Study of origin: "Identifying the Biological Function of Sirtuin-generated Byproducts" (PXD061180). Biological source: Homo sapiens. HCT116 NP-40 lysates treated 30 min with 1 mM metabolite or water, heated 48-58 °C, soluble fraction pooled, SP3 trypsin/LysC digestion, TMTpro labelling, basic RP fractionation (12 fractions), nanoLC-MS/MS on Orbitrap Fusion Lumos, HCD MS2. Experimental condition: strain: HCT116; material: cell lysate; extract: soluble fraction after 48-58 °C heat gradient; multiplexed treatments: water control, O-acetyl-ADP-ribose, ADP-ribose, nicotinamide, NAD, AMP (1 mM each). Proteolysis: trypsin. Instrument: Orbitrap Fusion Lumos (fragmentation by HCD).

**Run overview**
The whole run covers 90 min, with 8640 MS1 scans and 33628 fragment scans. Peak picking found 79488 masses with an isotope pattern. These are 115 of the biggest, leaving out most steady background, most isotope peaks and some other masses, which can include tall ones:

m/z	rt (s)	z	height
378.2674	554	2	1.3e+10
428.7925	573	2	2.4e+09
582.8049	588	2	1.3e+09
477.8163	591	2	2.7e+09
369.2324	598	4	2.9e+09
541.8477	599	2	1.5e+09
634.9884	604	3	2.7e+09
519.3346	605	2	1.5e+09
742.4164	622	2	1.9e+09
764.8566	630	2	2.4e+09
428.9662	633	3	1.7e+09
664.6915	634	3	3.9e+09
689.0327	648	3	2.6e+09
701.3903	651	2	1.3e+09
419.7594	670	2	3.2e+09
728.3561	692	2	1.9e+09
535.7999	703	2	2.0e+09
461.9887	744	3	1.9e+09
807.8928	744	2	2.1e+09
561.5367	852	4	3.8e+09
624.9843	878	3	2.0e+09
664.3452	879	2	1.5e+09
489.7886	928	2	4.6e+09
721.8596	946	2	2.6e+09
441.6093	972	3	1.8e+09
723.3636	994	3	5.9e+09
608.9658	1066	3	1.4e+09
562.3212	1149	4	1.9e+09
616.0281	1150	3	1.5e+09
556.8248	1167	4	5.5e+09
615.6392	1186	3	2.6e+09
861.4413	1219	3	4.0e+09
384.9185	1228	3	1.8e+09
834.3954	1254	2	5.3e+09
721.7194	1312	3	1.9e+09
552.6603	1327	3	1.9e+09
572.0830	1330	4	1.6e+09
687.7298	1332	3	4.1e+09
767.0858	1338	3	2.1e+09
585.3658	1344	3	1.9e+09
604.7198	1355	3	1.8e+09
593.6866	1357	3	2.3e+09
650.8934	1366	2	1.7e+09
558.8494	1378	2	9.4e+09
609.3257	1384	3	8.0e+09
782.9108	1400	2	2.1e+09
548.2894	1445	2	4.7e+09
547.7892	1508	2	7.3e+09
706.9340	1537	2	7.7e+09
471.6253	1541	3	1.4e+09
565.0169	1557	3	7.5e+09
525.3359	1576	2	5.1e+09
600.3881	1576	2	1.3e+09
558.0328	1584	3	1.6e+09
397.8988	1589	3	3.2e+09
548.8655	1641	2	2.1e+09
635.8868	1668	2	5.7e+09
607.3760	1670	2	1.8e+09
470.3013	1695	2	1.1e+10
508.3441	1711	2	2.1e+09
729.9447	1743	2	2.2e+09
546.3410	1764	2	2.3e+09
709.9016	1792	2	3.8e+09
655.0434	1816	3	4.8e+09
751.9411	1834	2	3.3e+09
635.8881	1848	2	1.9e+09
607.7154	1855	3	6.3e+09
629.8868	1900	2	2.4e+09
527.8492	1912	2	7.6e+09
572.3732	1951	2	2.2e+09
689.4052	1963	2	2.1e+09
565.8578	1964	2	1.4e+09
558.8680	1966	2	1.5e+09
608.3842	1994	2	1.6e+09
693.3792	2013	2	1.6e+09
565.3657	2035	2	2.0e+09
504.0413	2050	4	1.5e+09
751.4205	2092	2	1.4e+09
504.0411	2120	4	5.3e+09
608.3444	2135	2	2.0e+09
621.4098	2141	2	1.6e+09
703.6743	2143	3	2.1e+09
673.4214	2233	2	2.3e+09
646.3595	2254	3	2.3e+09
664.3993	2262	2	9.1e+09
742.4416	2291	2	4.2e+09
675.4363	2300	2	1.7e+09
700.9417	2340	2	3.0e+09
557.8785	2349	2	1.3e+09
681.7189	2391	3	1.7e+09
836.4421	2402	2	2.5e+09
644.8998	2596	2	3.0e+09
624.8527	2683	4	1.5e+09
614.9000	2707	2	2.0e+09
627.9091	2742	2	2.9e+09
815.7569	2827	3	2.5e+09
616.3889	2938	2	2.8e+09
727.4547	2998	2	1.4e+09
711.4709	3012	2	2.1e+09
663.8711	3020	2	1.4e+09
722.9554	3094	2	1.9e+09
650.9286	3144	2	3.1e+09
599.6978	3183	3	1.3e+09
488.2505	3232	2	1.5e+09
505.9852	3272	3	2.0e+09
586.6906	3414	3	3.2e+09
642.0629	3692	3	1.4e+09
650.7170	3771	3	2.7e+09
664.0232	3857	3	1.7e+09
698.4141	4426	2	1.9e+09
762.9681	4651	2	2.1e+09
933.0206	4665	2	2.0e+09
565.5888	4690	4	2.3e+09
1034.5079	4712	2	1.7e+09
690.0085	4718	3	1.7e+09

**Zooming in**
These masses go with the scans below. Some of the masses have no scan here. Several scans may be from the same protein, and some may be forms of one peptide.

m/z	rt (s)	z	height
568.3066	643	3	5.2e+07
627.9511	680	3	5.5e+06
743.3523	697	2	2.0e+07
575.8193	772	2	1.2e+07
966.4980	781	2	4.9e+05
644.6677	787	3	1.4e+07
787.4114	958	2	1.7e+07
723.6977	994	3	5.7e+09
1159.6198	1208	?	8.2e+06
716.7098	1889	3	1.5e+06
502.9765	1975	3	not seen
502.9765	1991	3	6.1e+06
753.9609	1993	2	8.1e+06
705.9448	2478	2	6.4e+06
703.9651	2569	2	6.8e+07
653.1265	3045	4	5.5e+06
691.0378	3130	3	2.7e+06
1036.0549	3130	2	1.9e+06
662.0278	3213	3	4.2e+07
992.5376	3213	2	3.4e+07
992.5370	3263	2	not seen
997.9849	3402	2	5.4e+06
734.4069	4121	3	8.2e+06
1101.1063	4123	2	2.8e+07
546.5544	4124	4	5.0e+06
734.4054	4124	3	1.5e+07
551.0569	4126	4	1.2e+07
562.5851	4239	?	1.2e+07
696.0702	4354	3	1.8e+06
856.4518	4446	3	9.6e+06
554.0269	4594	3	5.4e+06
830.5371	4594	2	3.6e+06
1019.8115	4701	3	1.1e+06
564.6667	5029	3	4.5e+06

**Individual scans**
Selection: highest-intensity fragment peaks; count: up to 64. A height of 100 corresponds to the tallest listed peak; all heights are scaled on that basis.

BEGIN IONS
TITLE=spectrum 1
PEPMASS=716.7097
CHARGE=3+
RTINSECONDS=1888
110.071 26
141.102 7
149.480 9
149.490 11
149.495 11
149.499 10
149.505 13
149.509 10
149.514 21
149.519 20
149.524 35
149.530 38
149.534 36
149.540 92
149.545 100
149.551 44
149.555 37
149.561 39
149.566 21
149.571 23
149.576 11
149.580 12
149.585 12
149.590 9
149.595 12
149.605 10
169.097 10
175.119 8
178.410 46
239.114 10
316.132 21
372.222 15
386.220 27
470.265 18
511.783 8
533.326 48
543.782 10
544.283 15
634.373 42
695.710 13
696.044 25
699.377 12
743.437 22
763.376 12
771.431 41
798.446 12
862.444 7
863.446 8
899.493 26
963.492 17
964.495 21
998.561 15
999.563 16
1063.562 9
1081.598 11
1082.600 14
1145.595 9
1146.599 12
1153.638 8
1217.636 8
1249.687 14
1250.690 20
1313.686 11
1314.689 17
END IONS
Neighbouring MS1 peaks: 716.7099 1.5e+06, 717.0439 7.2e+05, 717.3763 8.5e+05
Peak assignments: [(175.119, "y1 +R"), (763.376, "y7"), (862.444, "y8 +V"), (963.492, "y9 +T"), (533.326, "b2 +[TMTpro]-LD"), (634.373, "b3 +T"), (771.431, "b4 +H"), (386.220, "b4++"), (470.265, "b6++ +PA"), (543.782, "b7++ +M[Oxidation]"), (699.377, "y7-CH4SO"), (798.446, "y8-CH4SO"), (899.493, "y9-CH4SO"), (998.561, "y10-CH4SO"), (1145.595, "y11-CH4SO"), (1313.686, "y13-CH4SO"), (743.437, "a4"), (110.071, "H immonium"), (863.446, "y8 13C"), (999.563, "y10-CH4SO 13C"), (1146.599, "y11-CH4SO 13C"), (1314.689, "y13-CH4SO 13C")]
Candidate: [TMTpro]-LDTHPAM[Oxidation]VTVLEM[Oxidation]GAAR 99%

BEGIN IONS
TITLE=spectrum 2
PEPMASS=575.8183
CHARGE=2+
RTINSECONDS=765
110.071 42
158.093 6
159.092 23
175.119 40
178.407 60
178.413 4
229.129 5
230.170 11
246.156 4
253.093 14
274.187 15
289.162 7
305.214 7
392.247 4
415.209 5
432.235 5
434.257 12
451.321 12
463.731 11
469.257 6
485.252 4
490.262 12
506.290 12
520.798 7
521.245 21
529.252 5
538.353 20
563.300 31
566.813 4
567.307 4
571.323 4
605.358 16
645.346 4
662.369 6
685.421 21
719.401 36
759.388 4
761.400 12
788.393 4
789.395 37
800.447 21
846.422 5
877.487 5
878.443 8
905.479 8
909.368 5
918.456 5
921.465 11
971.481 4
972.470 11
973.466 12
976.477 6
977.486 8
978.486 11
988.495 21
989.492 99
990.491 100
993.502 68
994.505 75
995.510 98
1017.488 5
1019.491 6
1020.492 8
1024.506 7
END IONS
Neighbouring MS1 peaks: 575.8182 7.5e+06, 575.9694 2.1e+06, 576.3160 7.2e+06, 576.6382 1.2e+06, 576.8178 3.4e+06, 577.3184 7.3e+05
Peak assignments: [(175.119, "y1 +R"), (246.156, "y2 +A"), (432.235, "y3 +W"), (645.346, "y5 +VN"), (759.388, "y6 +N"), (392.247, "b1 +[TMTpro]-S"), (506.290, "b2 +N"), (605.358, "b3 +V"), (719.401, "b4 +N"), (905.479, "b5 +W"), (158.093, "y1-NH3"), (229.129, "y2-NH3"), (415.209, "y3-NH3"), (529.252, "y4-NH3"), (877.487, "a5"), (566.813, "precursor-H2O++"), (567.307, "precursor-NH3++"), (159.092, "W immonium"), (305.214, "intact tag")]
Candidate: [TMTpro]-SNVNWAR 99%

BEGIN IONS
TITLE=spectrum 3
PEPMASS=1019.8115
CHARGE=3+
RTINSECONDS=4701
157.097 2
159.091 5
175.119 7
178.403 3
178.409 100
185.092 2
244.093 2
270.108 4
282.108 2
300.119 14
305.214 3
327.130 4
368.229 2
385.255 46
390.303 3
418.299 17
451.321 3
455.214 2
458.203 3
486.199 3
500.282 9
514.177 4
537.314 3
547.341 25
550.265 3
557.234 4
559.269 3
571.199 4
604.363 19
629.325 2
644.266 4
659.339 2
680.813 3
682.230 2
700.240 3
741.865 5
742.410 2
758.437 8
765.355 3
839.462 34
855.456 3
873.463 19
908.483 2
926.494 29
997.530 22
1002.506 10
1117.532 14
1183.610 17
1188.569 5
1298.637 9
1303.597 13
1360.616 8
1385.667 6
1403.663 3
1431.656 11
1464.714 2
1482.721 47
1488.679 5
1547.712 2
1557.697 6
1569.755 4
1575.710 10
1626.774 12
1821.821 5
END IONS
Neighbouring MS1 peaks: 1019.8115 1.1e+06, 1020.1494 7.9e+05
Peak assignments: [(175.119, "y1 +R"), (385.255, "y3 +PL"), (500.282, "y4 +D"), (629.325, "y5 +E"), (742.410, "y6 +L"), (839.462, "y7 +P"), (926.494, "y8 +S"), (997.530, "y9 +A"), (1183.610, "y10 +W"), (1298.637, "y11 +D"), (1385.667, "y12 +S"), (1482.721, "y13 +P"), (741.865, "y13++"), (1569.755, "y14 +S"), (1626.774, "y15 +G"), (418.299, "b1 +[TMTpro]-L"), (547.341, "b2 +E"), (604.363, "b3 +G"), (758.437, "b5 +PG"), (873.463, "b6 +D"), (1002.506, "b7 +E"), (1117.532, "b8 +D"), (1188.569, "b9 +A"), (1303.597, "b10 +D"), (1360.616, "b11 +G"), (1431.656, "b12 +A"), (1488.679, "b13 +G"), (1575.710, "b14 +S"), (368.229, "y3-NH3"), (908.483, "y8-H2O"), (1464.714, "y13-H2O"), (855.456, "b6-H2O"), (1557.697, "b14-H2O"), (390.303, "a1"), (1403.663, "a12"), (1547.712, "a14"), (157.097, "int(SP-CO)"), (185.092, "int(SP)"), (244.093, "int(ADG)"), (270.108, "int(PGD)"), (282.108, "int(PSD-H2O)"), (300.119, "int(PSD)"), (327.130, "int(GPGD)"), (455.214, "int(PLED)"), (486.199, "int(PSDW)"), (514.177, "int(PGDED)"), (557.234, "int(PSDWA)"), (644.266, "int(PSDWAS)"), (159.091, "W immonium"), (305.214, "intact tag")]
Candidate: [TMTpro]-LEGPGDEDADGAGSPSDWASPLEDPLR 99%

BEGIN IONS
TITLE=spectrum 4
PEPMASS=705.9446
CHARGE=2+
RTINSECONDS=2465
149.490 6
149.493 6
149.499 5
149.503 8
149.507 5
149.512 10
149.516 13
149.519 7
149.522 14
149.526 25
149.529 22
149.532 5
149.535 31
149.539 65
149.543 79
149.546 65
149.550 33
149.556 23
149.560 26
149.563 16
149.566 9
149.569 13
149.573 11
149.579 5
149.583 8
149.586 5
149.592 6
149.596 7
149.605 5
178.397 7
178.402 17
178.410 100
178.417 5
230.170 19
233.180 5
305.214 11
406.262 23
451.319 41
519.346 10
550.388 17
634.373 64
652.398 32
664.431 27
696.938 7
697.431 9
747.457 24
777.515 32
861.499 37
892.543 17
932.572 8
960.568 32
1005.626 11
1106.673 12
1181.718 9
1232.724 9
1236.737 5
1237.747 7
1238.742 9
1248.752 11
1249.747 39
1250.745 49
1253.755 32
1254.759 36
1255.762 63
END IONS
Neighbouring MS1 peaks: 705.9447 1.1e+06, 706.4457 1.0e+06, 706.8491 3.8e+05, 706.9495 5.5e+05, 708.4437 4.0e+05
Peak assignments: [(451.319, "y1 +K[TMTpro]"), (550.388, "y2 +V"), (664.431, "y3 +N"), (777.515, "y4 +I"), (892.543, "y5 +D"), (1005.626, "y6 +L"), (406.262, "b1 +[TMTpro]-T"), (519.346, "b2 +L"), (634.373, "b3 +D"), (747.457, "b4 +I"), (861.499, "b5 +N"), (960.568, "b6 +V"), (932.572, "a6"), (696.938, "precursor-H2O++"), (697.431, "precursor-NH3++"), (305.214, "intact tag")]
Candidate: [TMTpro]-TLDINVK[TMTpro] 99%

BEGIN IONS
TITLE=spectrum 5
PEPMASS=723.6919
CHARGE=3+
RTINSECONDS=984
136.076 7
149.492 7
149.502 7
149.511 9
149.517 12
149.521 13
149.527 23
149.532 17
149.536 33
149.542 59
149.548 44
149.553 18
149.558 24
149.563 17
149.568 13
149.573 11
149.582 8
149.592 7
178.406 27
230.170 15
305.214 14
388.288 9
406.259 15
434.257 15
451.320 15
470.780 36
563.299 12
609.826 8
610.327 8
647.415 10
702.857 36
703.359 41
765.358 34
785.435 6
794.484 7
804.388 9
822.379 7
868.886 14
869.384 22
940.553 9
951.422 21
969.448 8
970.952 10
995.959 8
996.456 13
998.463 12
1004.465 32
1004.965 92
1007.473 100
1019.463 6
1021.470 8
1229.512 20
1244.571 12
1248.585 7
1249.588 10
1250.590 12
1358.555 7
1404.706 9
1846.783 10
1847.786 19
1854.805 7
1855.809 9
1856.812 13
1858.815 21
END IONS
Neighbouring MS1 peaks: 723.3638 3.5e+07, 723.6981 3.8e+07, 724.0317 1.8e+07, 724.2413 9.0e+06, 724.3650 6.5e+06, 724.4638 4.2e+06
Peak assignments: [(451.320, "y1 +K[TMTpro]"), (406.259, "y4++ +FGR"), (940.553, "y5 +E"), (470.780, "y5++"), (609.826, "y7++ +YD"), (1404.706, "y9 +GE"), (702.857, "y9++"), (434.257, "b1 +[TMTpro]-E"), (563.299, "b2 +E"), (765.358, "b4 +SD"), (822.379, "b5 +G"), (951.422, "b6 +E"), (1229.512, "b8 +YD"), (1358.555, "b9 +E"), (647.415, "y3-NH3"), (794.484, "y4-NH3"), (136.076, "Y immonium"), (305.214, "intact tag"), (610.327, "y7++ 13C"), (703.359, "y9++ 13C")]
Candidate: [TMTpro]-EESDGEYDEFGRK[TMTpro] 99%

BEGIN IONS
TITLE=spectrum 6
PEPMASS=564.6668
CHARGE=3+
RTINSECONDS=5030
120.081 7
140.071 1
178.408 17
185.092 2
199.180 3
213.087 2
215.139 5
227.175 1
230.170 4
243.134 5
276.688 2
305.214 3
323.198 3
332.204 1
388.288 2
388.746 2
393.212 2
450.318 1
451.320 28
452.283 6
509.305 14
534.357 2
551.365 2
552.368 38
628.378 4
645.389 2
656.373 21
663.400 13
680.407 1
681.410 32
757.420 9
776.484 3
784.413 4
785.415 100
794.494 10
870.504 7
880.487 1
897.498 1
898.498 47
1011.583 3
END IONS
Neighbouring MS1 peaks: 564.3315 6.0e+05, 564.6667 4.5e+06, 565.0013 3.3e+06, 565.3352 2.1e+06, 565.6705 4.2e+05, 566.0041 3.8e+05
Peak assignments: [(451.320, "y1 +K[TMTpro]"), (552.368, "y2 +T"), (276.688, "y2++"), (681.410, "y3 +E"), (794.494, "y4 +I"), (452.283, "b1 +[TMTpro]-F"), (509.305, "b2 +G"), (656.373, "b3 +F"), (785.415, "b4 +E"), (898.498, "b5 +I"), (1011.583, "b6 +I"), (534.357, "y2-H2O"), (663.400, "y3-H2O"), (332.204, "y3-H2O++"), (776.484, "y4-H2O"), (388.746, "y4-H2O++"), (880.487, "b5-H2O"), (628.378, "a3"), (757.420, "a4"), (870.504, "a5"), (199.180, "int(II-CO)"), (215.139, "int(EI-CO)"), (227.175, "int(II)"), (243.134, "int(EI)"), (120.081, "F immonium"), (305.214, "intact tag")]
Candidate: [TMTpro]-FGFEIIETK[TMTpro] 99%

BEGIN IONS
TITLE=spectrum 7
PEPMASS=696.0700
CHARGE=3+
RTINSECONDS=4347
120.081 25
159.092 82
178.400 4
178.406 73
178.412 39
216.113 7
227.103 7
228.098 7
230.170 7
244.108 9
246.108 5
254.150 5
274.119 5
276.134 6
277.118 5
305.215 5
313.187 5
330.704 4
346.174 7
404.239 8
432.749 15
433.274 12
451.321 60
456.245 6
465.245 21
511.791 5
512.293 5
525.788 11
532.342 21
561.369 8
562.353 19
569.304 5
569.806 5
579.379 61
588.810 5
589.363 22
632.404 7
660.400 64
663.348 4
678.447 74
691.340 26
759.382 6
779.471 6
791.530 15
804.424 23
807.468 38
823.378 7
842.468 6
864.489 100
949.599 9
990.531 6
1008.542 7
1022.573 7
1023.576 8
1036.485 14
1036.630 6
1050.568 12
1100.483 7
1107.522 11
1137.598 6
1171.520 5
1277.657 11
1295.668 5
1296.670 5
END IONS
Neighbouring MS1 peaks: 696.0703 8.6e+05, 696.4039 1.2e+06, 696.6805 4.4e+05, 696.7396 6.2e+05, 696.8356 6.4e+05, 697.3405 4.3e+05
Peak assignments: [(451.321, "y1 +K[TMTpro]"), (579.379, "y2 +Q"), (678.447, "y3 +V"), (791.530, "y4 +L"), (949.599, "y6 +AS"), (807.468, "b4"), (404.239, "b4++"), (864.489, "b5 +G"), (432.749, "b5++"), (1137.598, "b7 +SW"), (569.304, "b7++"), (1295.668, "b9 +AS"), (561.369, "y2-H2O"), (562.353, "y2-NH3"), (1277.657, "b9-H2O"), (779.471, "a4"), (274.119, "int(SW)"), (159.092, "W immonium"), (305.215, "intact tag"), (569.806, "b7++ 13C"), (1296.670, "b9 13C")]
Candidate: IK[TMTpro]NM[Oxidation]GSWASLVQK[TMTpro] 65%; IK[TMTpro]NM[Oxidation]GWSASLVQK[TMTpro] 35%

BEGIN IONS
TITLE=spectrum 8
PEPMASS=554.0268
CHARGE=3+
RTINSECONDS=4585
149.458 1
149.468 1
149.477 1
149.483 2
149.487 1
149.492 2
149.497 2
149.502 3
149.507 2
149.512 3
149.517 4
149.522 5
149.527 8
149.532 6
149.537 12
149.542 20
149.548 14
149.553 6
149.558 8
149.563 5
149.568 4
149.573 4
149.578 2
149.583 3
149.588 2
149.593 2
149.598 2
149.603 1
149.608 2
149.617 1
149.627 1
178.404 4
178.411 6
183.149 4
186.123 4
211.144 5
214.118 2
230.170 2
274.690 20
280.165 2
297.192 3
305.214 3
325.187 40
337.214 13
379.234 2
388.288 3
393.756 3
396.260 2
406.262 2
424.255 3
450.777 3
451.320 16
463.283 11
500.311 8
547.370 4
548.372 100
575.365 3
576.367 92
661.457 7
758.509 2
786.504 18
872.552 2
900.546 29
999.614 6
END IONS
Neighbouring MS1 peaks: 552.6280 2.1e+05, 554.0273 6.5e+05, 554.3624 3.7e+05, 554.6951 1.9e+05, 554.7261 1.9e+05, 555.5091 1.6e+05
Peak assignments: [(451.320, "y1 +K[TMTpro]"), (548.372, "y2 +P"), (274.690, "y2++"), (661.457, "y3 +L"), (406.262, "b1 +[TMTpro]-T"), (463.283, "b2 +G"), (576.367, "b3 +I"), (786.504, "b5 +PL"), (900.546, "b6 +N"), (999.614, "b7 +V"), (758.509, "a5"), (872.552, "a6"), (183.149, "int(IP-CO)"), (186.123, "int(NV-CO)"), (211.144, "int(IP)"), (214.118, "int(NV)"), (325.187, "int(PLN)"), (424.255, "int(PLNV)"), (305.214, "intact tag")]
Candidate: [TMTpro]-TGIPLNVLPK[TMTpro] 99%

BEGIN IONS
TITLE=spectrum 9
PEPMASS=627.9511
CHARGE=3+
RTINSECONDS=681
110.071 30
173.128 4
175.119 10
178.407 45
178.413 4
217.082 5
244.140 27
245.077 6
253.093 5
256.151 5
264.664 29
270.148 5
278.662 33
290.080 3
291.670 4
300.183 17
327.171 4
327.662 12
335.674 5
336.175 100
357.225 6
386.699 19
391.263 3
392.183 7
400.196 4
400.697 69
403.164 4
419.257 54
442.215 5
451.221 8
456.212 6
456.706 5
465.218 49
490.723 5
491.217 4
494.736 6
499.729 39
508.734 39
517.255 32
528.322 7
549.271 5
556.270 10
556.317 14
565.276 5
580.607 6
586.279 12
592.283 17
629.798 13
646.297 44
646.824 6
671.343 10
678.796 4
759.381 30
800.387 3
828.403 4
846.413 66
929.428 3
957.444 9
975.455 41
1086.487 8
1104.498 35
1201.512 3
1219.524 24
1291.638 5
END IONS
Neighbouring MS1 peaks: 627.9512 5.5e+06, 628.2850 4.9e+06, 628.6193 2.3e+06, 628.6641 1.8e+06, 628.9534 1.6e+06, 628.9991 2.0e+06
Peak assignments: no assignments
Candidate: no reliable match

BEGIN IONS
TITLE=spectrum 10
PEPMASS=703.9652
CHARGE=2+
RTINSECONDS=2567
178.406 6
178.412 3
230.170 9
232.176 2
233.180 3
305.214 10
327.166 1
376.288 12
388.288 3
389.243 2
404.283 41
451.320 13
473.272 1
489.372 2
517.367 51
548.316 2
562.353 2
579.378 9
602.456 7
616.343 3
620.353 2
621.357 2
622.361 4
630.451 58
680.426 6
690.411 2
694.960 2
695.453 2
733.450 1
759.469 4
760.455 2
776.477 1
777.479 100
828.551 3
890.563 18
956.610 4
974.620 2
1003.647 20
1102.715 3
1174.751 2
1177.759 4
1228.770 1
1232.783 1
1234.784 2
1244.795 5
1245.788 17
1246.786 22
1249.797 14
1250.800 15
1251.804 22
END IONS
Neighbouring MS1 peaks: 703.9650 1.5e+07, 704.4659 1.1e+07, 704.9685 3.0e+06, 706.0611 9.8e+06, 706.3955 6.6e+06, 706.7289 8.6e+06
Peak assignments: [(451.320, "y1 +K[TMTpro]"), (579.378, "y2 +Q"), (680.426, "y3 +T"), (777.479, "y4 +P"), (389.243, "y4++"), (890.563, "y5 +L"), (1003.647, "y6 +L"), (404.283, "b1 +[TMTpro]-V"), (517.367, "b2 +L"), (630.451, "b3 +L"), (828.551, "b5 +PT"), (956.610, "b6 +Q"), (562.353, "y2-NH3"), (759.469, "y4-H2O"), (760.455, "y4-NH3"), (376.288, "a1"), (489.372, "a2"), (602.456, "a3"), (694.960, "precursor-H2O++"), (695.453, "precursor-NH3++"), (327.166, "int(PTQ)"), (305.214, "intact tag")]
Candidate: [TMTpro]-VLLPTQK[TMTpro] 99%

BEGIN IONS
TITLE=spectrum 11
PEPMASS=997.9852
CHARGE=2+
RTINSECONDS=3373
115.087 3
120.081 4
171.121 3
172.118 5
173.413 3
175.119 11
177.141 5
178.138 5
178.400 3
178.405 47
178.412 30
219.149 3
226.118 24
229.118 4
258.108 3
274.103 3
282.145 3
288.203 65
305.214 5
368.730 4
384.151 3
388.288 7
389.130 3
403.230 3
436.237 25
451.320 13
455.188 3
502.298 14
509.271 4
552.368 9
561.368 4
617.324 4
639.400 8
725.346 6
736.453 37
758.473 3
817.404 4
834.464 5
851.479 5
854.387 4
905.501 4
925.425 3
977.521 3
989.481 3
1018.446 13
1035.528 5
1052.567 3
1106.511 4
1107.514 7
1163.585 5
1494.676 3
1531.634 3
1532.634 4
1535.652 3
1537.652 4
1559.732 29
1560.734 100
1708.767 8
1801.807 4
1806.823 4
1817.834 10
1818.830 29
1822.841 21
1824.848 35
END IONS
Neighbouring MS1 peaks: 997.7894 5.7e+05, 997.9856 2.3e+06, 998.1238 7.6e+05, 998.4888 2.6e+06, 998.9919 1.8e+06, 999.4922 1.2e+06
Peak assignments: no assignments
Candidate: no confident match

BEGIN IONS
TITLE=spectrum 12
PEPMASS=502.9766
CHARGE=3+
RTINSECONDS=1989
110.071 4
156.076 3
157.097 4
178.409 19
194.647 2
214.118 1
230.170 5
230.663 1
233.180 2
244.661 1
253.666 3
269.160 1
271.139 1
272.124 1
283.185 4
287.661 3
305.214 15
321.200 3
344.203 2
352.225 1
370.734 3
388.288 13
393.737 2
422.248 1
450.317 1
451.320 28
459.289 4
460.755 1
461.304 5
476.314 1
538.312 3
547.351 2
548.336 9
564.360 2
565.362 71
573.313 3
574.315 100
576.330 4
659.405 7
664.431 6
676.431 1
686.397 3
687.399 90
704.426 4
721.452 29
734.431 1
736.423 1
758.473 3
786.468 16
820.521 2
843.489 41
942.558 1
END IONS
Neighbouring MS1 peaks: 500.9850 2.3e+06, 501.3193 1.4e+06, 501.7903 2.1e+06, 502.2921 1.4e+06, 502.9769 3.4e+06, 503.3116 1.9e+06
Peak assignments: [(451.320, "y1 +K[TMTpro]"), (565.362, "y2 +N"), (283.185, "y2++"), (664.431, "y3 +V"), (721.452, "y4 +G"), (820.521, "y5 +V"), (459.289, "b2 +[TMTpro]-PG"), (574.315, "b3 +D"), (687.399, "b4 +L"), (786.468, "b5 +V"), (843.489, "b6 +G"), (942.558, "b7 +V"), (547.351, "y2-H2O"), (548.336, "y2-NH3"), (704.426, "y4-NH3"), (659.405, "a4"), (758.473, "a5"), (157.097, "int(VG)"), (214.118, "int(VN)"), (271.139, "int(GVN)"), (305.214, "intact tag")]
Candidate: [TMTpro]-PGDLVGVNK[TMTpro] 99%

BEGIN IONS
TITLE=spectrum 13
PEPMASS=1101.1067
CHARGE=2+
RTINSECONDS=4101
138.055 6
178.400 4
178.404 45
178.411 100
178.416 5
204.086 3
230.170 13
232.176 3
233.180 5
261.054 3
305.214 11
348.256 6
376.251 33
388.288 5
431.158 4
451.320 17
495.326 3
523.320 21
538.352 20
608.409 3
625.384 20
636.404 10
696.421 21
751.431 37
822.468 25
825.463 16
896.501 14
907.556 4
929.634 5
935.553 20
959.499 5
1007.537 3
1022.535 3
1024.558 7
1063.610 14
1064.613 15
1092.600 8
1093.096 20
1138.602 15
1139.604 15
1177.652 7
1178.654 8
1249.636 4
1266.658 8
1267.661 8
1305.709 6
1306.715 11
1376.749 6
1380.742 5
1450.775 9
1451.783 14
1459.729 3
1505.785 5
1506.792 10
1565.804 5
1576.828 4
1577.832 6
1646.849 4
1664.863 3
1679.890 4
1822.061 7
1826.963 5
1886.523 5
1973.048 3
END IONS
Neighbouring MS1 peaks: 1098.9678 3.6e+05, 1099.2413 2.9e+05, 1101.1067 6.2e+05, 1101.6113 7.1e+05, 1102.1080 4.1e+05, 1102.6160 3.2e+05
Peak assignments: [(451.320, "y1 +K[TMTpro]"), (538.352, "y2 +S"), (625.384, "y3 +S"), (696.421, "y4 +A"), (825.463, "y5 +E"), (896.501, "y6 +A"), (1024.558, "y7 +Q"), (1138.602, "y8 +N"), (1266.658, "y9 +Q"), (1450.775, "y11 +AL"), (1565.804, "y12 +D"), (376.251, "b1 +[TMTpro]-A"), (523.320, "b2 +F"), (636.404, "b3 +L"), (751.431, "b4 +D"), (822.468, "b5 +A"), (935.553, "b6 +L"), (1063.610, "b7 +Q"), (1177.652, "b8 +N"), (1305.709, "b9 +Q"), (1376.749, "b10 +A"), (1505.785, "b11 +E"), (1576.828, "b12 +A"), (1007.537, "y7-NH3"), (1249.636, "y9-NH3"), (1646.849, "b13-NH3"), (348.256, "a1"), (495.326, "a2"), (608.409, "a3"), (907.556, "a6"), (1092.600, "precursor-NH3++"), (305.214, "intact tag"), (1064.613, "b7 13C"), (1093.096, "precursor-NH3++ 13C"), (1139.604, "y8 13C"), (1178.654, "b8 13C"), (1267.661, "y9 13C"), (1451.783, "y11 13C"), (1577.832, "b12 13C")]
Candidate: [TMTpro]-AFLDALQNQAEASSK[TMTpro] 99%

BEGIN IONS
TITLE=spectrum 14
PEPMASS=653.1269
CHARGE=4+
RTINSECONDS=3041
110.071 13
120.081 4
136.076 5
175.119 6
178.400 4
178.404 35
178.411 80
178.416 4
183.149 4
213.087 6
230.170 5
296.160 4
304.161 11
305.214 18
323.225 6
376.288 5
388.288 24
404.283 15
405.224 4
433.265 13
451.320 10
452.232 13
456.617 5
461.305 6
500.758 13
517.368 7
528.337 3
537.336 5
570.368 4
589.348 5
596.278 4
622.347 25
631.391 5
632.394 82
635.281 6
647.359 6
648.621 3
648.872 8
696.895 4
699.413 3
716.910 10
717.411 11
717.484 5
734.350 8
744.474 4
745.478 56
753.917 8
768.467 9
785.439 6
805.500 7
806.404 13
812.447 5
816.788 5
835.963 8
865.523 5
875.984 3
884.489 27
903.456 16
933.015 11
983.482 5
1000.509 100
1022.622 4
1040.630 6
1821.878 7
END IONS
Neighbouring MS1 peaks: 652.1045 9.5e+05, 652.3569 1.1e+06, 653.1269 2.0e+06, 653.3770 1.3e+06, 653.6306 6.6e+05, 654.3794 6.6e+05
Peak assignments: [(175.119, "y1 +R"), (304.161, "y2 +E"), (806.404, "y6"), (903.456, "y7 +P"), (452.232, "y7++"), (1000.509, "y8 +P"), (500.758, "y8++"), (716.910, "y9++ +K[TMTpro]"), (785.439, "y10++ +H"), (835.963, "y11++ +T"), (884.489, "y12++ +P"), (933.015, "y13++ +P"), (622.347, "y13+++"), (404.283, "b1 +[TMTpro]-V"), (517.368, "b2 +I"), (632.394, "b3 +D"), (745.478, "b4 +L"), (1040.630, "b7 +PPT"), (589.348, "b8++ +H"), (805.500, "b9++ +K[TMTpro]"), (537.336, "b9+++"), (983.482, "y8-NH3"), (875.984, "y12-NH3++"), (1022.622, "b7-H2O"), (376.288, "a1"), (717.484, "a4"), (648.621, "precursor-H2O++++"), (648.872, "precursor-NH3++++"), (296.160, "int(PPT)"), (570.368, "int(HK[TMTpro])"), (768.467, "int(PTHK[TMTpro])"), (865.523, "int(PPTHK[TMTpro])"), (110.071, "H immonium"), (136.076, "Y immonium"), (305.214, "intact tag"), (717.411, "y9++ 13C")]
Candidate: [TMTpro]-VIDLPPTHK[TMTpro]PPPLYEER 99%

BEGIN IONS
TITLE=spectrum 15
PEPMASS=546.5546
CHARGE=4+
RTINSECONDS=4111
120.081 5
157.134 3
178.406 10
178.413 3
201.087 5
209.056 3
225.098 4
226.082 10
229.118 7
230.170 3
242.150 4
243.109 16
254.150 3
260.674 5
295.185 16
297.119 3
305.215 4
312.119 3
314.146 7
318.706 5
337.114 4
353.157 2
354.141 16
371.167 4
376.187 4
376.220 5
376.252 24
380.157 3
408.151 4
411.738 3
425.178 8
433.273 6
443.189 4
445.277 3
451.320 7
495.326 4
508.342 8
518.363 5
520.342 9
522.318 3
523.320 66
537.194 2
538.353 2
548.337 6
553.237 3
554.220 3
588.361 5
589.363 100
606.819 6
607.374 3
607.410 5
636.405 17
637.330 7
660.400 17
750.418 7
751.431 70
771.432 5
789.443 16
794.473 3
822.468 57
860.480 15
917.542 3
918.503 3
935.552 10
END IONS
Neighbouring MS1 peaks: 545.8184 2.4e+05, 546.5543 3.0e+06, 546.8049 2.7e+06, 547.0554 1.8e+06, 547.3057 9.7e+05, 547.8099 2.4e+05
Compared with scan 13, this peptide measures about 18.01 Da lighter. Shared peaks include scan 13's b1, b2, b3, b4, b5, b6 and y1. Moved by the same mass: scan 13's y2 to 520.342, y3 to 607.374.
Peak assignments: [(451.320, "y1 +K[TMTpro]"), (520.342, "y2 +S[Dehydrated]"), (260.674, "y2++"), (607.374, "y3 +S"), (376.252, "b1 +[TMTpro]-A"), (523.320, "b2 +F"), (636.405, "b3 +L"), (751.431, "b4 +D"), (822.468, "b5 +A"), (935.552, "b6 +L"), (589.363, "y3-H2O"), (295.185, "y3-H2O++"), (660.400, "y4-H2O"), (789.443, "y5-H2O"), (860.480, "y6-H2O"), (917.542, "b6-H2O"), (495.326, "a2"), (794.473, "a5"), (201.087, "int(AE)"), (229.118, "int(LD)"), (242.150, "int(LQ)"), (243.109, "int(QN)"), (314.146, "int(NQA)"), (371.167, "int(QNQ)"), (376.187, "int(FLD)"), (443.189, "int(NQAE)"), (120.081, "F immonium"), (305.215, "intact tag")]
Candidate: [TMTpro]-AFLDALQNQAEASS[Dehydrated]K[TMTpro] 60%; [TMTpro]-AFLDALQNQAEAS[Dehydrated]SK[TMTpro] 25%

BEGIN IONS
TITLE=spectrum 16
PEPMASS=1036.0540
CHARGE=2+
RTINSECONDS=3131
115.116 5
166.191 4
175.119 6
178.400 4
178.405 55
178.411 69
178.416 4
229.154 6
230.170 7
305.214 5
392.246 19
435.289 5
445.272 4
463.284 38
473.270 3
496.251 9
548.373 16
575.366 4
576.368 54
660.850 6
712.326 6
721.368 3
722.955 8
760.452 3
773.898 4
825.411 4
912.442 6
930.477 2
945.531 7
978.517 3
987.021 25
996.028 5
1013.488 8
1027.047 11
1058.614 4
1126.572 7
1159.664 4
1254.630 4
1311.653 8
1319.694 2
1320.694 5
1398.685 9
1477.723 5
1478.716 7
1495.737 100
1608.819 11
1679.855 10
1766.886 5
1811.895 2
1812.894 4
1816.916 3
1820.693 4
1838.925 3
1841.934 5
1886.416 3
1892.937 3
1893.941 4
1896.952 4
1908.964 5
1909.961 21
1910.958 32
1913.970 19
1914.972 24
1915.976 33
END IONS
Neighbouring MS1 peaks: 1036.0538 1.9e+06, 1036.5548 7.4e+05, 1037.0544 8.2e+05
Peak assignments: [(175.119, "y1 +R"), (496.251, "y4 +YAS"), (712.326, "y6 +SE"), (825.411, "y7 +L"), (912.442, "y8 +S"), (1013.488, "y9 +T"), (1126.572, "y10 +L"), (1254.630, "y11 +Q"), (1311.653, "y12 +G"), (1398.685, "y13 +S"), (1495.737, "y14 +P"), (1608.819, "y15 +L"), (1679.855, "y16 +A"), (392.246, "b1 +[TMTpro]-S"), (463.284, "b2 +A"), (576.368, "b3 +L"), (760.452, "b5 +PS"), (945.531, "b7 +GQ"), (1058.614, "b8 +L"), (1159.664, "b9 +T"), (1477.723, "y14-H2O"), (1478.716, "y14-NH3"), (445.272, "b2-H2O"), (435.289, "a2"), (548.373, "a3"), (1027.047, "precursor-H2O++"), (305.214, "intact tag")]
Candidate: [TMTpro]-SALPSGQLTSLSEYASR 99%

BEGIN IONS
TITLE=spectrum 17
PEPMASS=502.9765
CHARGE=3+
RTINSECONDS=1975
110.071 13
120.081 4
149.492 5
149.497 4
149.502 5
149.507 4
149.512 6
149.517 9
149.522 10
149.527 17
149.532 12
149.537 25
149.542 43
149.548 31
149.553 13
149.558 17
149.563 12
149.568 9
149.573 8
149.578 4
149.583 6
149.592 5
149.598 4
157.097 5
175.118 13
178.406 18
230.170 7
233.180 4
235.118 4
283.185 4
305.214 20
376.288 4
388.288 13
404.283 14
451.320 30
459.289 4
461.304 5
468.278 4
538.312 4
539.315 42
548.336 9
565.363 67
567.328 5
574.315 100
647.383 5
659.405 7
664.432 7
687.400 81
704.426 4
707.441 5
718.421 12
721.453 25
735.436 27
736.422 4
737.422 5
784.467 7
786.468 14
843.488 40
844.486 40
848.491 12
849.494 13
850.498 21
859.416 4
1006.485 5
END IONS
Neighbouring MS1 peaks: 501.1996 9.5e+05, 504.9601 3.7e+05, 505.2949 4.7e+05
The same precursor as scan 12 and at about the same time. The peaks in common include scan 12's b4, b5, b6, y1, y2, y2++, y3 and y4.
Peak assignments: [(451.320, "y1 +K[TMTpro]"), (565.363, "y2 +N"), (283.185, "y2++"), (664.432, "y3 +V"), (721.453, "y4 +G"), (459.289, "b2 +[TMTpro]-PG"), (574.315, "b3 +D"), (687.400, "b4 +L"), (786.468, "b5 +V"), (843.488, "b6 +G"), (548.336, "y2-NH3"), (704.426, "y4-NH3"), (659.405, "a4"), (305.214, "intact tag"), (844.486, "b6 13C")]
Candidate: [TMTpro]-PGDLVGVNK[TMTpro] 99%

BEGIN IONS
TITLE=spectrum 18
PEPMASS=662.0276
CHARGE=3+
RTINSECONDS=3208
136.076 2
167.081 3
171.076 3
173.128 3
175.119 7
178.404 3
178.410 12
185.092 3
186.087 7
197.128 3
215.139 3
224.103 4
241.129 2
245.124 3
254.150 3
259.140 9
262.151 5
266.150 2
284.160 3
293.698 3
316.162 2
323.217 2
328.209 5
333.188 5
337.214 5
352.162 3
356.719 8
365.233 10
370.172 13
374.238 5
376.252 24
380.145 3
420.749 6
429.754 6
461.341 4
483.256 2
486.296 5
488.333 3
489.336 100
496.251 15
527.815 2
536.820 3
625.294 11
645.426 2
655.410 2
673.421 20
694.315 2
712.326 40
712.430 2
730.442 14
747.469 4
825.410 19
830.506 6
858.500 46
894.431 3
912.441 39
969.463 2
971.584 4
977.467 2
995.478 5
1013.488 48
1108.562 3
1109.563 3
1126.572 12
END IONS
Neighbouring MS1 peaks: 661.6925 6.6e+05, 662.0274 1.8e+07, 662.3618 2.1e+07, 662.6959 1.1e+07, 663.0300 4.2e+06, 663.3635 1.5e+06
Compared with scan 16, the neutral mass is about 87.03 Da lighter. The peaks in common include that scan's y1, y4, y6, y7, y8, y9 and y10. Shifted by that mass: that scan's b2 to 376.252 (b1 here), b3 to 489.336 (b2 here), b5 to 673.421 (b4 here), b7 to 858.500 (b6 here), b8 to 971.584 (b7 here).
Peak assignments: [(175.119, "y1 +R"), (262.151, "y2 +S"), (333.188, "y3 +A"), (496.251, "y4 +Y"), (625.294, "y5 +E"), (712.326, "y6 +S"), (825.410, "y7 +L"), (912.441, "y8 +S"), (1013.488, "y9 +T"), (1126.572, "y10 +L"), (376.252, "b1 +[TMTpro]-A"), (489.336, "b2 +L"), (673.421, "b4 +PS"), (730.442, "b5 +G"), (858.500, "b6 +Q"), (971.584, "b7 +L"), (245.124, "y2-NH3"), (316.162, "y3-NH3"), (694.315, "y6-H2O"), (894.431, "y8-H2O"), (995.478, "y9-H2O"), (1108.562, "y10-H2O"), (655.410, "b4-H2O"), (712.430, "b5-H2O"), (461.341, "a2"), (645.426, "a4"), (830.506, "a6"), (167.081, "int(PS-H2O)"), (185.092, "int(PS)"), (186.087, "int(GQ)"), (197.128, "int(LT-H2O)"), (215.139, "int(LT)"), (370.172, "int(PSGQ)"), (380.145, "int(SEY)"), (483.256, "int(PSGQL)"), (136.076, "Y immonium"), (1109.563, "y10-H2O 13C")]
Candidate: [TMTpro]-ALPSGQLTSLSEYASR 99%

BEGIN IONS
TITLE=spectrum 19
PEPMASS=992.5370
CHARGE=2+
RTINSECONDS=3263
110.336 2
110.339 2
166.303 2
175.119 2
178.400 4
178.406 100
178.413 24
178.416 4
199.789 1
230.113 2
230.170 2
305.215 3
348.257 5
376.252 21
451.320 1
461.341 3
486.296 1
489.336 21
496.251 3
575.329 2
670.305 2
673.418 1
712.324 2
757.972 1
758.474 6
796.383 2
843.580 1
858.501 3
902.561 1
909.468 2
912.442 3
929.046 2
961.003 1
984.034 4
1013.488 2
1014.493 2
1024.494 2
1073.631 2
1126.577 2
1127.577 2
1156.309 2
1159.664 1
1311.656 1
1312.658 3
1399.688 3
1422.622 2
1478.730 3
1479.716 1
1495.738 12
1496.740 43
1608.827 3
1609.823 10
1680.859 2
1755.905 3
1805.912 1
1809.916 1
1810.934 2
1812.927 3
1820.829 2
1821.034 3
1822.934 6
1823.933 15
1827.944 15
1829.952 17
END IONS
Same neutral mass as scan 18, at another charge. Shared peaks include scan 18's b4, b6, y1, y4, y6, y8, y9 and y10.
Peak assignments: [(175.119, "y1 +R"), (496.251, "y4 +YAS"), (712.324, "y6 +SE"), (912.442, "y8 +SL"), (1013.488, "y9 +T"), (1126.577, "y10 +L"), (1311.656, "y12 +GQ"), (1495.738, "y14 +PS"), (1608.827, "y15 +L"), (376.252, "b1 +[TMTpro]-A"), (489.336, "b2 +L"), (673.418, "b4 +PS"), (858.501, "b6 +GQ"), (1159.664, "b9 +LTS"), (348.257, "a1"), (461.341, "a2"), (305.215, "intact tag"), (1014.493, "y9 13C"), (1127.577, "y10 13C")]
Candidate: [TMTpro]-ALPSGQLTSLSEYASR 99%

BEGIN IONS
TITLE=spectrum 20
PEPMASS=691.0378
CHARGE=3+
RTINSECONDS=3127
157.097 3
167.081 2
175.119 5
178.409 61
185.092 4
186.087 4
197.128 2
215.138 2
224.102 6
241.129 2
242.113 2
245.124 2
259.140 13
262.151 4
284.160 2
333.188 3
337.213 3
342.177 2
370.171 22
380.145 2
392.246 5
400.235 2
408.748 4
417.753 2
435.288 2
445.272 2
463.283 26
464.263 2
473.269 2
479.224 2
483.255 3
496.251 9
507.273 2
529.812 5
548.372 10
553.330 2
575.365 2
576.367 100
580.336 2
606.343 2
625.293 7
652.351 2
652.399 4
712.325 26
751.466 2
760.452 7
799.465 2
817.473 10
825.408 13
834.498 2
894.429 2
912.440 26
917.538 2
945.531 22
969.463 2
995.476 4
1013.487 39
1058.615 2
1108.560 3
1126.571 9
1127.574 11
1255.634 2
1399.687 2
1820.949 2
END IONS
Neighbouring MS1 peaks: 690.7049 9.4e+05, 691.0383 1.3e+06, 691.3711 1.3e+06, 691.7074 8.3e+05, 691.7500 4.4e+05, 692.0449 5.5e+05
The same neutral mass as scan 16, at another charge and at about the same time. Recurring here: scan 16's b8, y1, y4, y6, y7, y8, y9 and y10.
Peak assignments: [(175.119, "y1 +R"), (262.151, "y2 +S"), (333.188, "y3 +A"), (496.251, "y4 +Y"), (625.293, "y5 +E"), (712.325, "y6 +S"), (825.408, "y7 +L"), (912.440, "y8 +S"), (1013.487, "y9 +T"), (1126.571, "y10 +L"), (392.246, "b1 +[TMTpro]-S"), (463.283, "b2 +A"), (576.367, "b3 +L"), (760.452, "b5 +PS"), (817.473, "b6 +G"), (945.531, "b7 +Q"), (1058.615, "b8 +L"), (245.124, "y2-NH3"), (479.224, "y4-NH3"), (894.429, "y8-H2O"), (995.476, "y9-H2O"), (1108.560, "y10-H2O"), (445.272, "b2-H2O"), (799.465, "b6-H2O"), (435.288, "a2"), (548.372, "a3"), (917.538, "a7"), (157.097, "int(PS-CO)"), (167.081, "int(PS-H2O)"), (185.092, "int(PS)"), (186.087, "int(GQ)"), (197.128, "int(LT-H2O)"), (215.138, "int(LT)"), (224.102, "int(PSG-H2O)"), (242.113, "int(PSG)"), (370.171, "int(PSGQ)"), (380.145, "int(SEY)"), (483.255, "int(PSGQL)"), (1127.574, "y10 13C")]
Candidate: [TMTpro]-SALPSGQLTSLSEYASR 99%

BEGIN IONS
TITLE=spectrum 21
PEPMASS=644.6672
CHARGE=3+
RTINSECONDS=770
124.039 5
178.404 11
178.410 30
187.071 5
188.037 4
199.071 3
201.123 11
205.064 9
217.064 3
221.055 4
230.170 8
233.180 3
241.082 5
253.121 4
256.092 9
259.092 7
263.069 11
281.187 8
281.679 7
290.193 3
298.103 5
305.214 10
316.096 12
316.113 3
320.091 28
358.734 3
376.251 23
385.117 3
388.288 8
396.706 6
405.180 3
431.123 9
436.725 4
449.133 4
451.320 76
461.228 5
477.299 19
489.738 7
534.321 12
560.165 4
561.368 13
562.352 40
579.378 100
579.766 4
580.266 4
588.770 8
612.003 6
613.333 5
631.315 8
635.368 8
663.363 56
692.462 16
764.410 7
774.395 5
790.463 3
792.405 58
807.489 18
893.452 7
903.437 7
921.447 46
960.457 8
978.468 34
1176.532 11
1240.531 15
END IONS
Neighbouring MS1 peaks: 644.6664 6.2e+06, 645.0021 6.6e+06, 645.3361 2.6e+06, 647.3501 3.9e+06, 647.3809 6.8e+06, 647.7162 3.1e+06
Peak assignments: [(451.320, "y1 +K[TMTpro]"), (579.378, "y2 +Q"), (290.193, "y2++"), (692.462, "y3 +I"), (807.489, "y4 +D"), (376.251, "b1 +[TMTpro]-A"), (477.299, "b2 +T"), (534.321, "b3 +G"), (663.363, "b4 +E"), (792.405, "b5 +E"), (921.447, "b6 +E"), (978.468, "b7 +G"), (1240.531, "b9 +M[Oxidation]D"), (561.368, "y2-H2O"), (562.352, "y2-NH3"), (281.679, "y2-NH3++"), (790.463, "y4-NH3"), (774.395, "b5-H2O"), (903.437, "b6-H2O"), (960.457, "b7-H2O"), (1176.532, "b9-CH4SO"), (635.368, "a4"), (764.410, "a5"), (893.452, "a6"), (187.071, "int(GE)"), (205.064, "int(GM[Oxidation])"), (241.082, "int(EE-H2O)"), (259.092, "int(EE)"), (263.069, "int(M[Oxidation]D)"), (298.103, "int(GEE-H2O)"), (316.113, "int(GEE)"), (320.091, "int(GM[Oxidation]D)"), (449.133, "int(EGM[Oxidation]D)"), (305.214, "intact tag")]
Candidate: [TMTpro]-ATGEEEGM[Oxidation]DIQK[TMTpro] 99%

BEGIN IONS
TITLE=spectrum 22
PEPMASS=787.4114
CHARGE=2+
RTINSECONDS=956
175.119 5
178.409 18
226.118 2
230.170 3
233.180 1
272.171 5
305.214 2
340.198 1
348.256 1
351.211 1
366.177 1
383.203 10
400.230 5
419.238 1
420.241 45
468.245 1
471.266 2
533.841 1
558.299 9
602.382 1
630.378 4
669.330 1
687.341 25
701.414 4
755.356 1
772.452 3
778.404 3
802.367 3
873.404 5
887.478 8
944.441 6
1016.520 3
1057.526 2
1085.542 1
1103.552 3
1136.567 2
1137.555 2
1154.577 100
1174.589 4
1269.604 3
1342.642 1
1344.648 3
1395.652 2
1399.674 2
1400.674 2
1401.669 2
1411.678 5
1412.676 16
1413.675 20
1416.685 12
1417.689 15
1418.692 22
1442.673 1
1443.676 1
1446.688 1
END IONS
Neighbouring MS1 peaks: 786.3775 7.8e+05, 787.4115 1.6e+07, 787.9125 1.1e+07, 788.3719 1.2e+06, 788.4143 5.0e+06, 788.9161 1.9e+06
Peak assignments: [(175.119, "y1 +R"), (400.230, "y3 +PQ"), (471.266, "y4 +A"), (558.299, "y5 +S"), (687.341, "y6 +E"), (802.367, "y7 +D"), (873.404, "y8 +A"), (944.441, "y9 +A"), (1057.526, "y10 +L"), (1154.577, "y11 +P"), (420.241, "b1 +[TMTpro]-D"), (630.378, "b3 +PL"), (701.414, "b4 +A"), (772.452, "b5 +A"), (887.478, "b6 +D"), (1016.520, "b7 +E"), (1103.552, "b8 +S"), (1174.589, "b9 +A"), (383.203, "y3-NH3"), (669.330, "y6-H2O"), (1136.567, "y11-H2O"), (1137.555, "y11-NH3"), (1085.542, "b8-H2O"), (602.382, "a3"), (778.404, "precursor-H2O++"), (226.118, "int(PQ)"), (468.245, "int(PLAAD)"), (305.214, "intact tag")]
Candidate: [TMTpro]-DPLAADESAPQR 99%

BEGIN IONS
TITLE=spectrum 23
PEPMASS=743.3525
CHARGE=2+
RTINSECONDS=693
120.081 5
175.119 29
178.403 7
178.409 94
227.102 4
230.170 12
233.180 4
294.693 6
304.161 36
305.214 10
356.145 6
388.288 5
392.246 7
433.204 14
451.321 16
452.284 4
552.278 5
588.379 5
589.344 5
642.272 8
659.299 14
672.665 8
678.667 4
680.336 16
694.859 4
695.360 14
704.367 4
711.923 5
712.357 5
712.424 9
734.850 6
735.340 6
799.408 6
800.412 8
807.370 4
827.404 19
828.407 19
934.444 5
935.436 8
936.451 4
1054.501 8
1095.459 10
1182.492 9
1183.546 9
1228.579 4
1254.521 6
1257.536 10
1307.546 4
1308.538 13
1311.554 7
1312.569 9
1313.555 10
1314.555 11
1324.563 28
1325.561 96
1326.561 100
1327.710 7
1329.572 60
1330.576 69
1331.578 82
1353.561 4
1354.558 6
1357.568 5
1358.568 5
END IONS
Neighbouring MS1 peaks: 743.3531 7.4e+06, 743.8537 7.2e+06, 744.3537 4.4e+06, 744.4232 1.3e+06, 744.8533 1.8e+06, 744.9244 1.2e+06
Peak assignments: [(175.119, "y1 +R"), (304.161, "y2 +E"), (433.204, "y3 +E"), (659.299, "y5 +PE"), (392.246, "b1 +[TMTpro]-S"), (552.278, "b2 +C[Carbamidomethyl]"), (680.336, "b3 +Q"), (827.404, "b4 +F"), (642.272, "y5-NH3"), (799.408, "a4"), (120.081, "F immonium"), (305.214, "intact tag"), (828.407, "b4 13C")]
Candidate: [TMTpro]-SC[Carbamidomethyl]QFPEEER 99%

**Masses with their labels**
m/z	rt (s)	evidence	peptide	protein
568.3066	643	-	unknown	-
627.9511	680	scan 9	unknown	-
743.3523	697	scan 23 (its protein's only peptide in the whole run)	[TMTpro]-SC[Carbamidomethyl]QFPEEER	TNFRSF18 (rests on one peptide)
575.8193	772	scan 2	[TMTpro]-SNVNWAR	ZRANB2
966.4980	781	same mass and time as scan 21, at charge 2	[TMTpro]-ATGEEEGM[Oxidation]DIQK[TMTpro]	LTV1
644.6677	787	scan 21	[TMTpro]-ATGEEEGM[Oxidation]DIQK[TMTpro]	LTV1
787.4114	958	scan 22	[TMTpro]-DPLAADESAPQR	LTV1
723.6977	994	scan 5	[TMTpro]-EESDGEYDEFGRK[TMTpro]	ZRANB2
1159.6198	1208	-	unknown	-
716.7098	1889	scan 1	[TMTpro]-LDTHPAM[Oxidation]VTVLEM[Oxidation]GAAR	TRAP1
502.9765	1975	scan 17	[TMTpro]-PGDLVGVNK[TMTpro]	PSMC3
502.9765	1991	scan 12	[TMTpro]-PGDLVGVNK[TMTpro]	PSMC3
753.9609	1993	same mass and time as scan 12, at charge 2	[TMTpro]-PGDLVGVNK[TMTpro]	PSMC3
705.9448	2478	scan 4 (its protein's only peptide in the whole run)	[TMTpro]-TLDINVK[TMTpro]	DHRS4L2 (or a close relative) (rests on one peptide)
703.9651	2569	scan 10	[TMTpro]-VLLPTQK[TMTpro]	LTV1
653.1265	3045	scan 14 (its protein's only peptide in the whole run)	[TMTpro]-VIDLPPTHK[TMTpro]PPPLYEER	NECTIN3 (rests on one peptide)
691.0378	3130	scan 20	[TMTpro]-SALPSGQLTSLSEYASR	TRAP1
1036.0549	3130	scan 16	[TMTpro]-SALPSGQLTSLSEYASR	TRAP1
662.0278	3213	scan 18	[TMTpro]-ALPSGQLTSLSEYASR	TRAP1
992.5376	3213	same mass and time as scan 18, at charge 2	[TMTpro]-ALPSGQLTSLSEYASR	TRAP1
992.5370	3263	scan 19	[TMTpro]-ALPSGQLTSLSEYASR	TRAP1
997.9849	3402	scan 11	unknown	-
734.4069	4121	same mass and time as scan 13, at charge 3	[TMTpro]-AFLDALQNQAEASSK[TMTpro]	TRAP1
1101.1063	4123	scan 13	[TMTpro]-AFLDALQNQAEASSK[TMTpro]	TRAP1
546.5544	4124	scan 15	[TMTpro]-AFLDALQNQAEASS[Dehydrated]K[TMTpro] (site uncertain)	TRAP1
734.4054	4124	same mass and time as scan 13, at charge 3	[TMTpro]-AFLDALQNQAEASSK[TMTpro]	TRAP1
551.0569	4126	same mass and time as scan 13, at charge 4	[TMTpro]-AFLDALQNQAEASSK[TMTpro]	TRAP1
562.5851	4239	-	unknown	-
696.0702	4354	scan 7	IK[TMTpro]NM[Oxidation]GSWASLVQK[TMTpro] (uncertain)	BRD4, if the peptide is right
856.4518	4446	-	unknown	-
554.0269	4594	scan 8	[TMTpro]-TGIPLNVLPK[TMTpro]	LTV1
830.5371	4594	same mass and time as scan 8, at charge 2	[TMTpro]-TGIPLNVLPK[TMTpro]	LTV1
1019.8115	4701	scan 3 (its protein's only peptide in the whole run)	[TMTpro]-LEGPGDEDADGAGSPSDWASPLEDPLR	TBC1D12 (rests on one peptide)
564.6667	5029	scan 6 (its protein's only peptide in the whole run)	[TMTpro]-FGFEIIETK[TMTpro]	NAA50 (rests on one peptide)

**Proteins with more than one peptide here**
- Scans 1, 13, 15, 16, 18, 19 and 20: 4 peptides of Heat shock protein 75 kDa, mitochondrial (TRAP1, Q12931). These scans cover residues 182-196, 473-489 and 603-619 of its 704 residues.
- Scans 2 and 5: 2 peptides of Zinc finger Ran-binding domain-containing protein 2 (ZRANB2, O95218). These scans cover residues 75-81 and 118-130 of its 330 residues.
- Scans 8, 10, 21 and 22: 4 peptides of Protein LTV1 homolog (LTV1, Q96GA3). These scans cover residues 27-45, 170-181 and 382-391 of its 475 residues.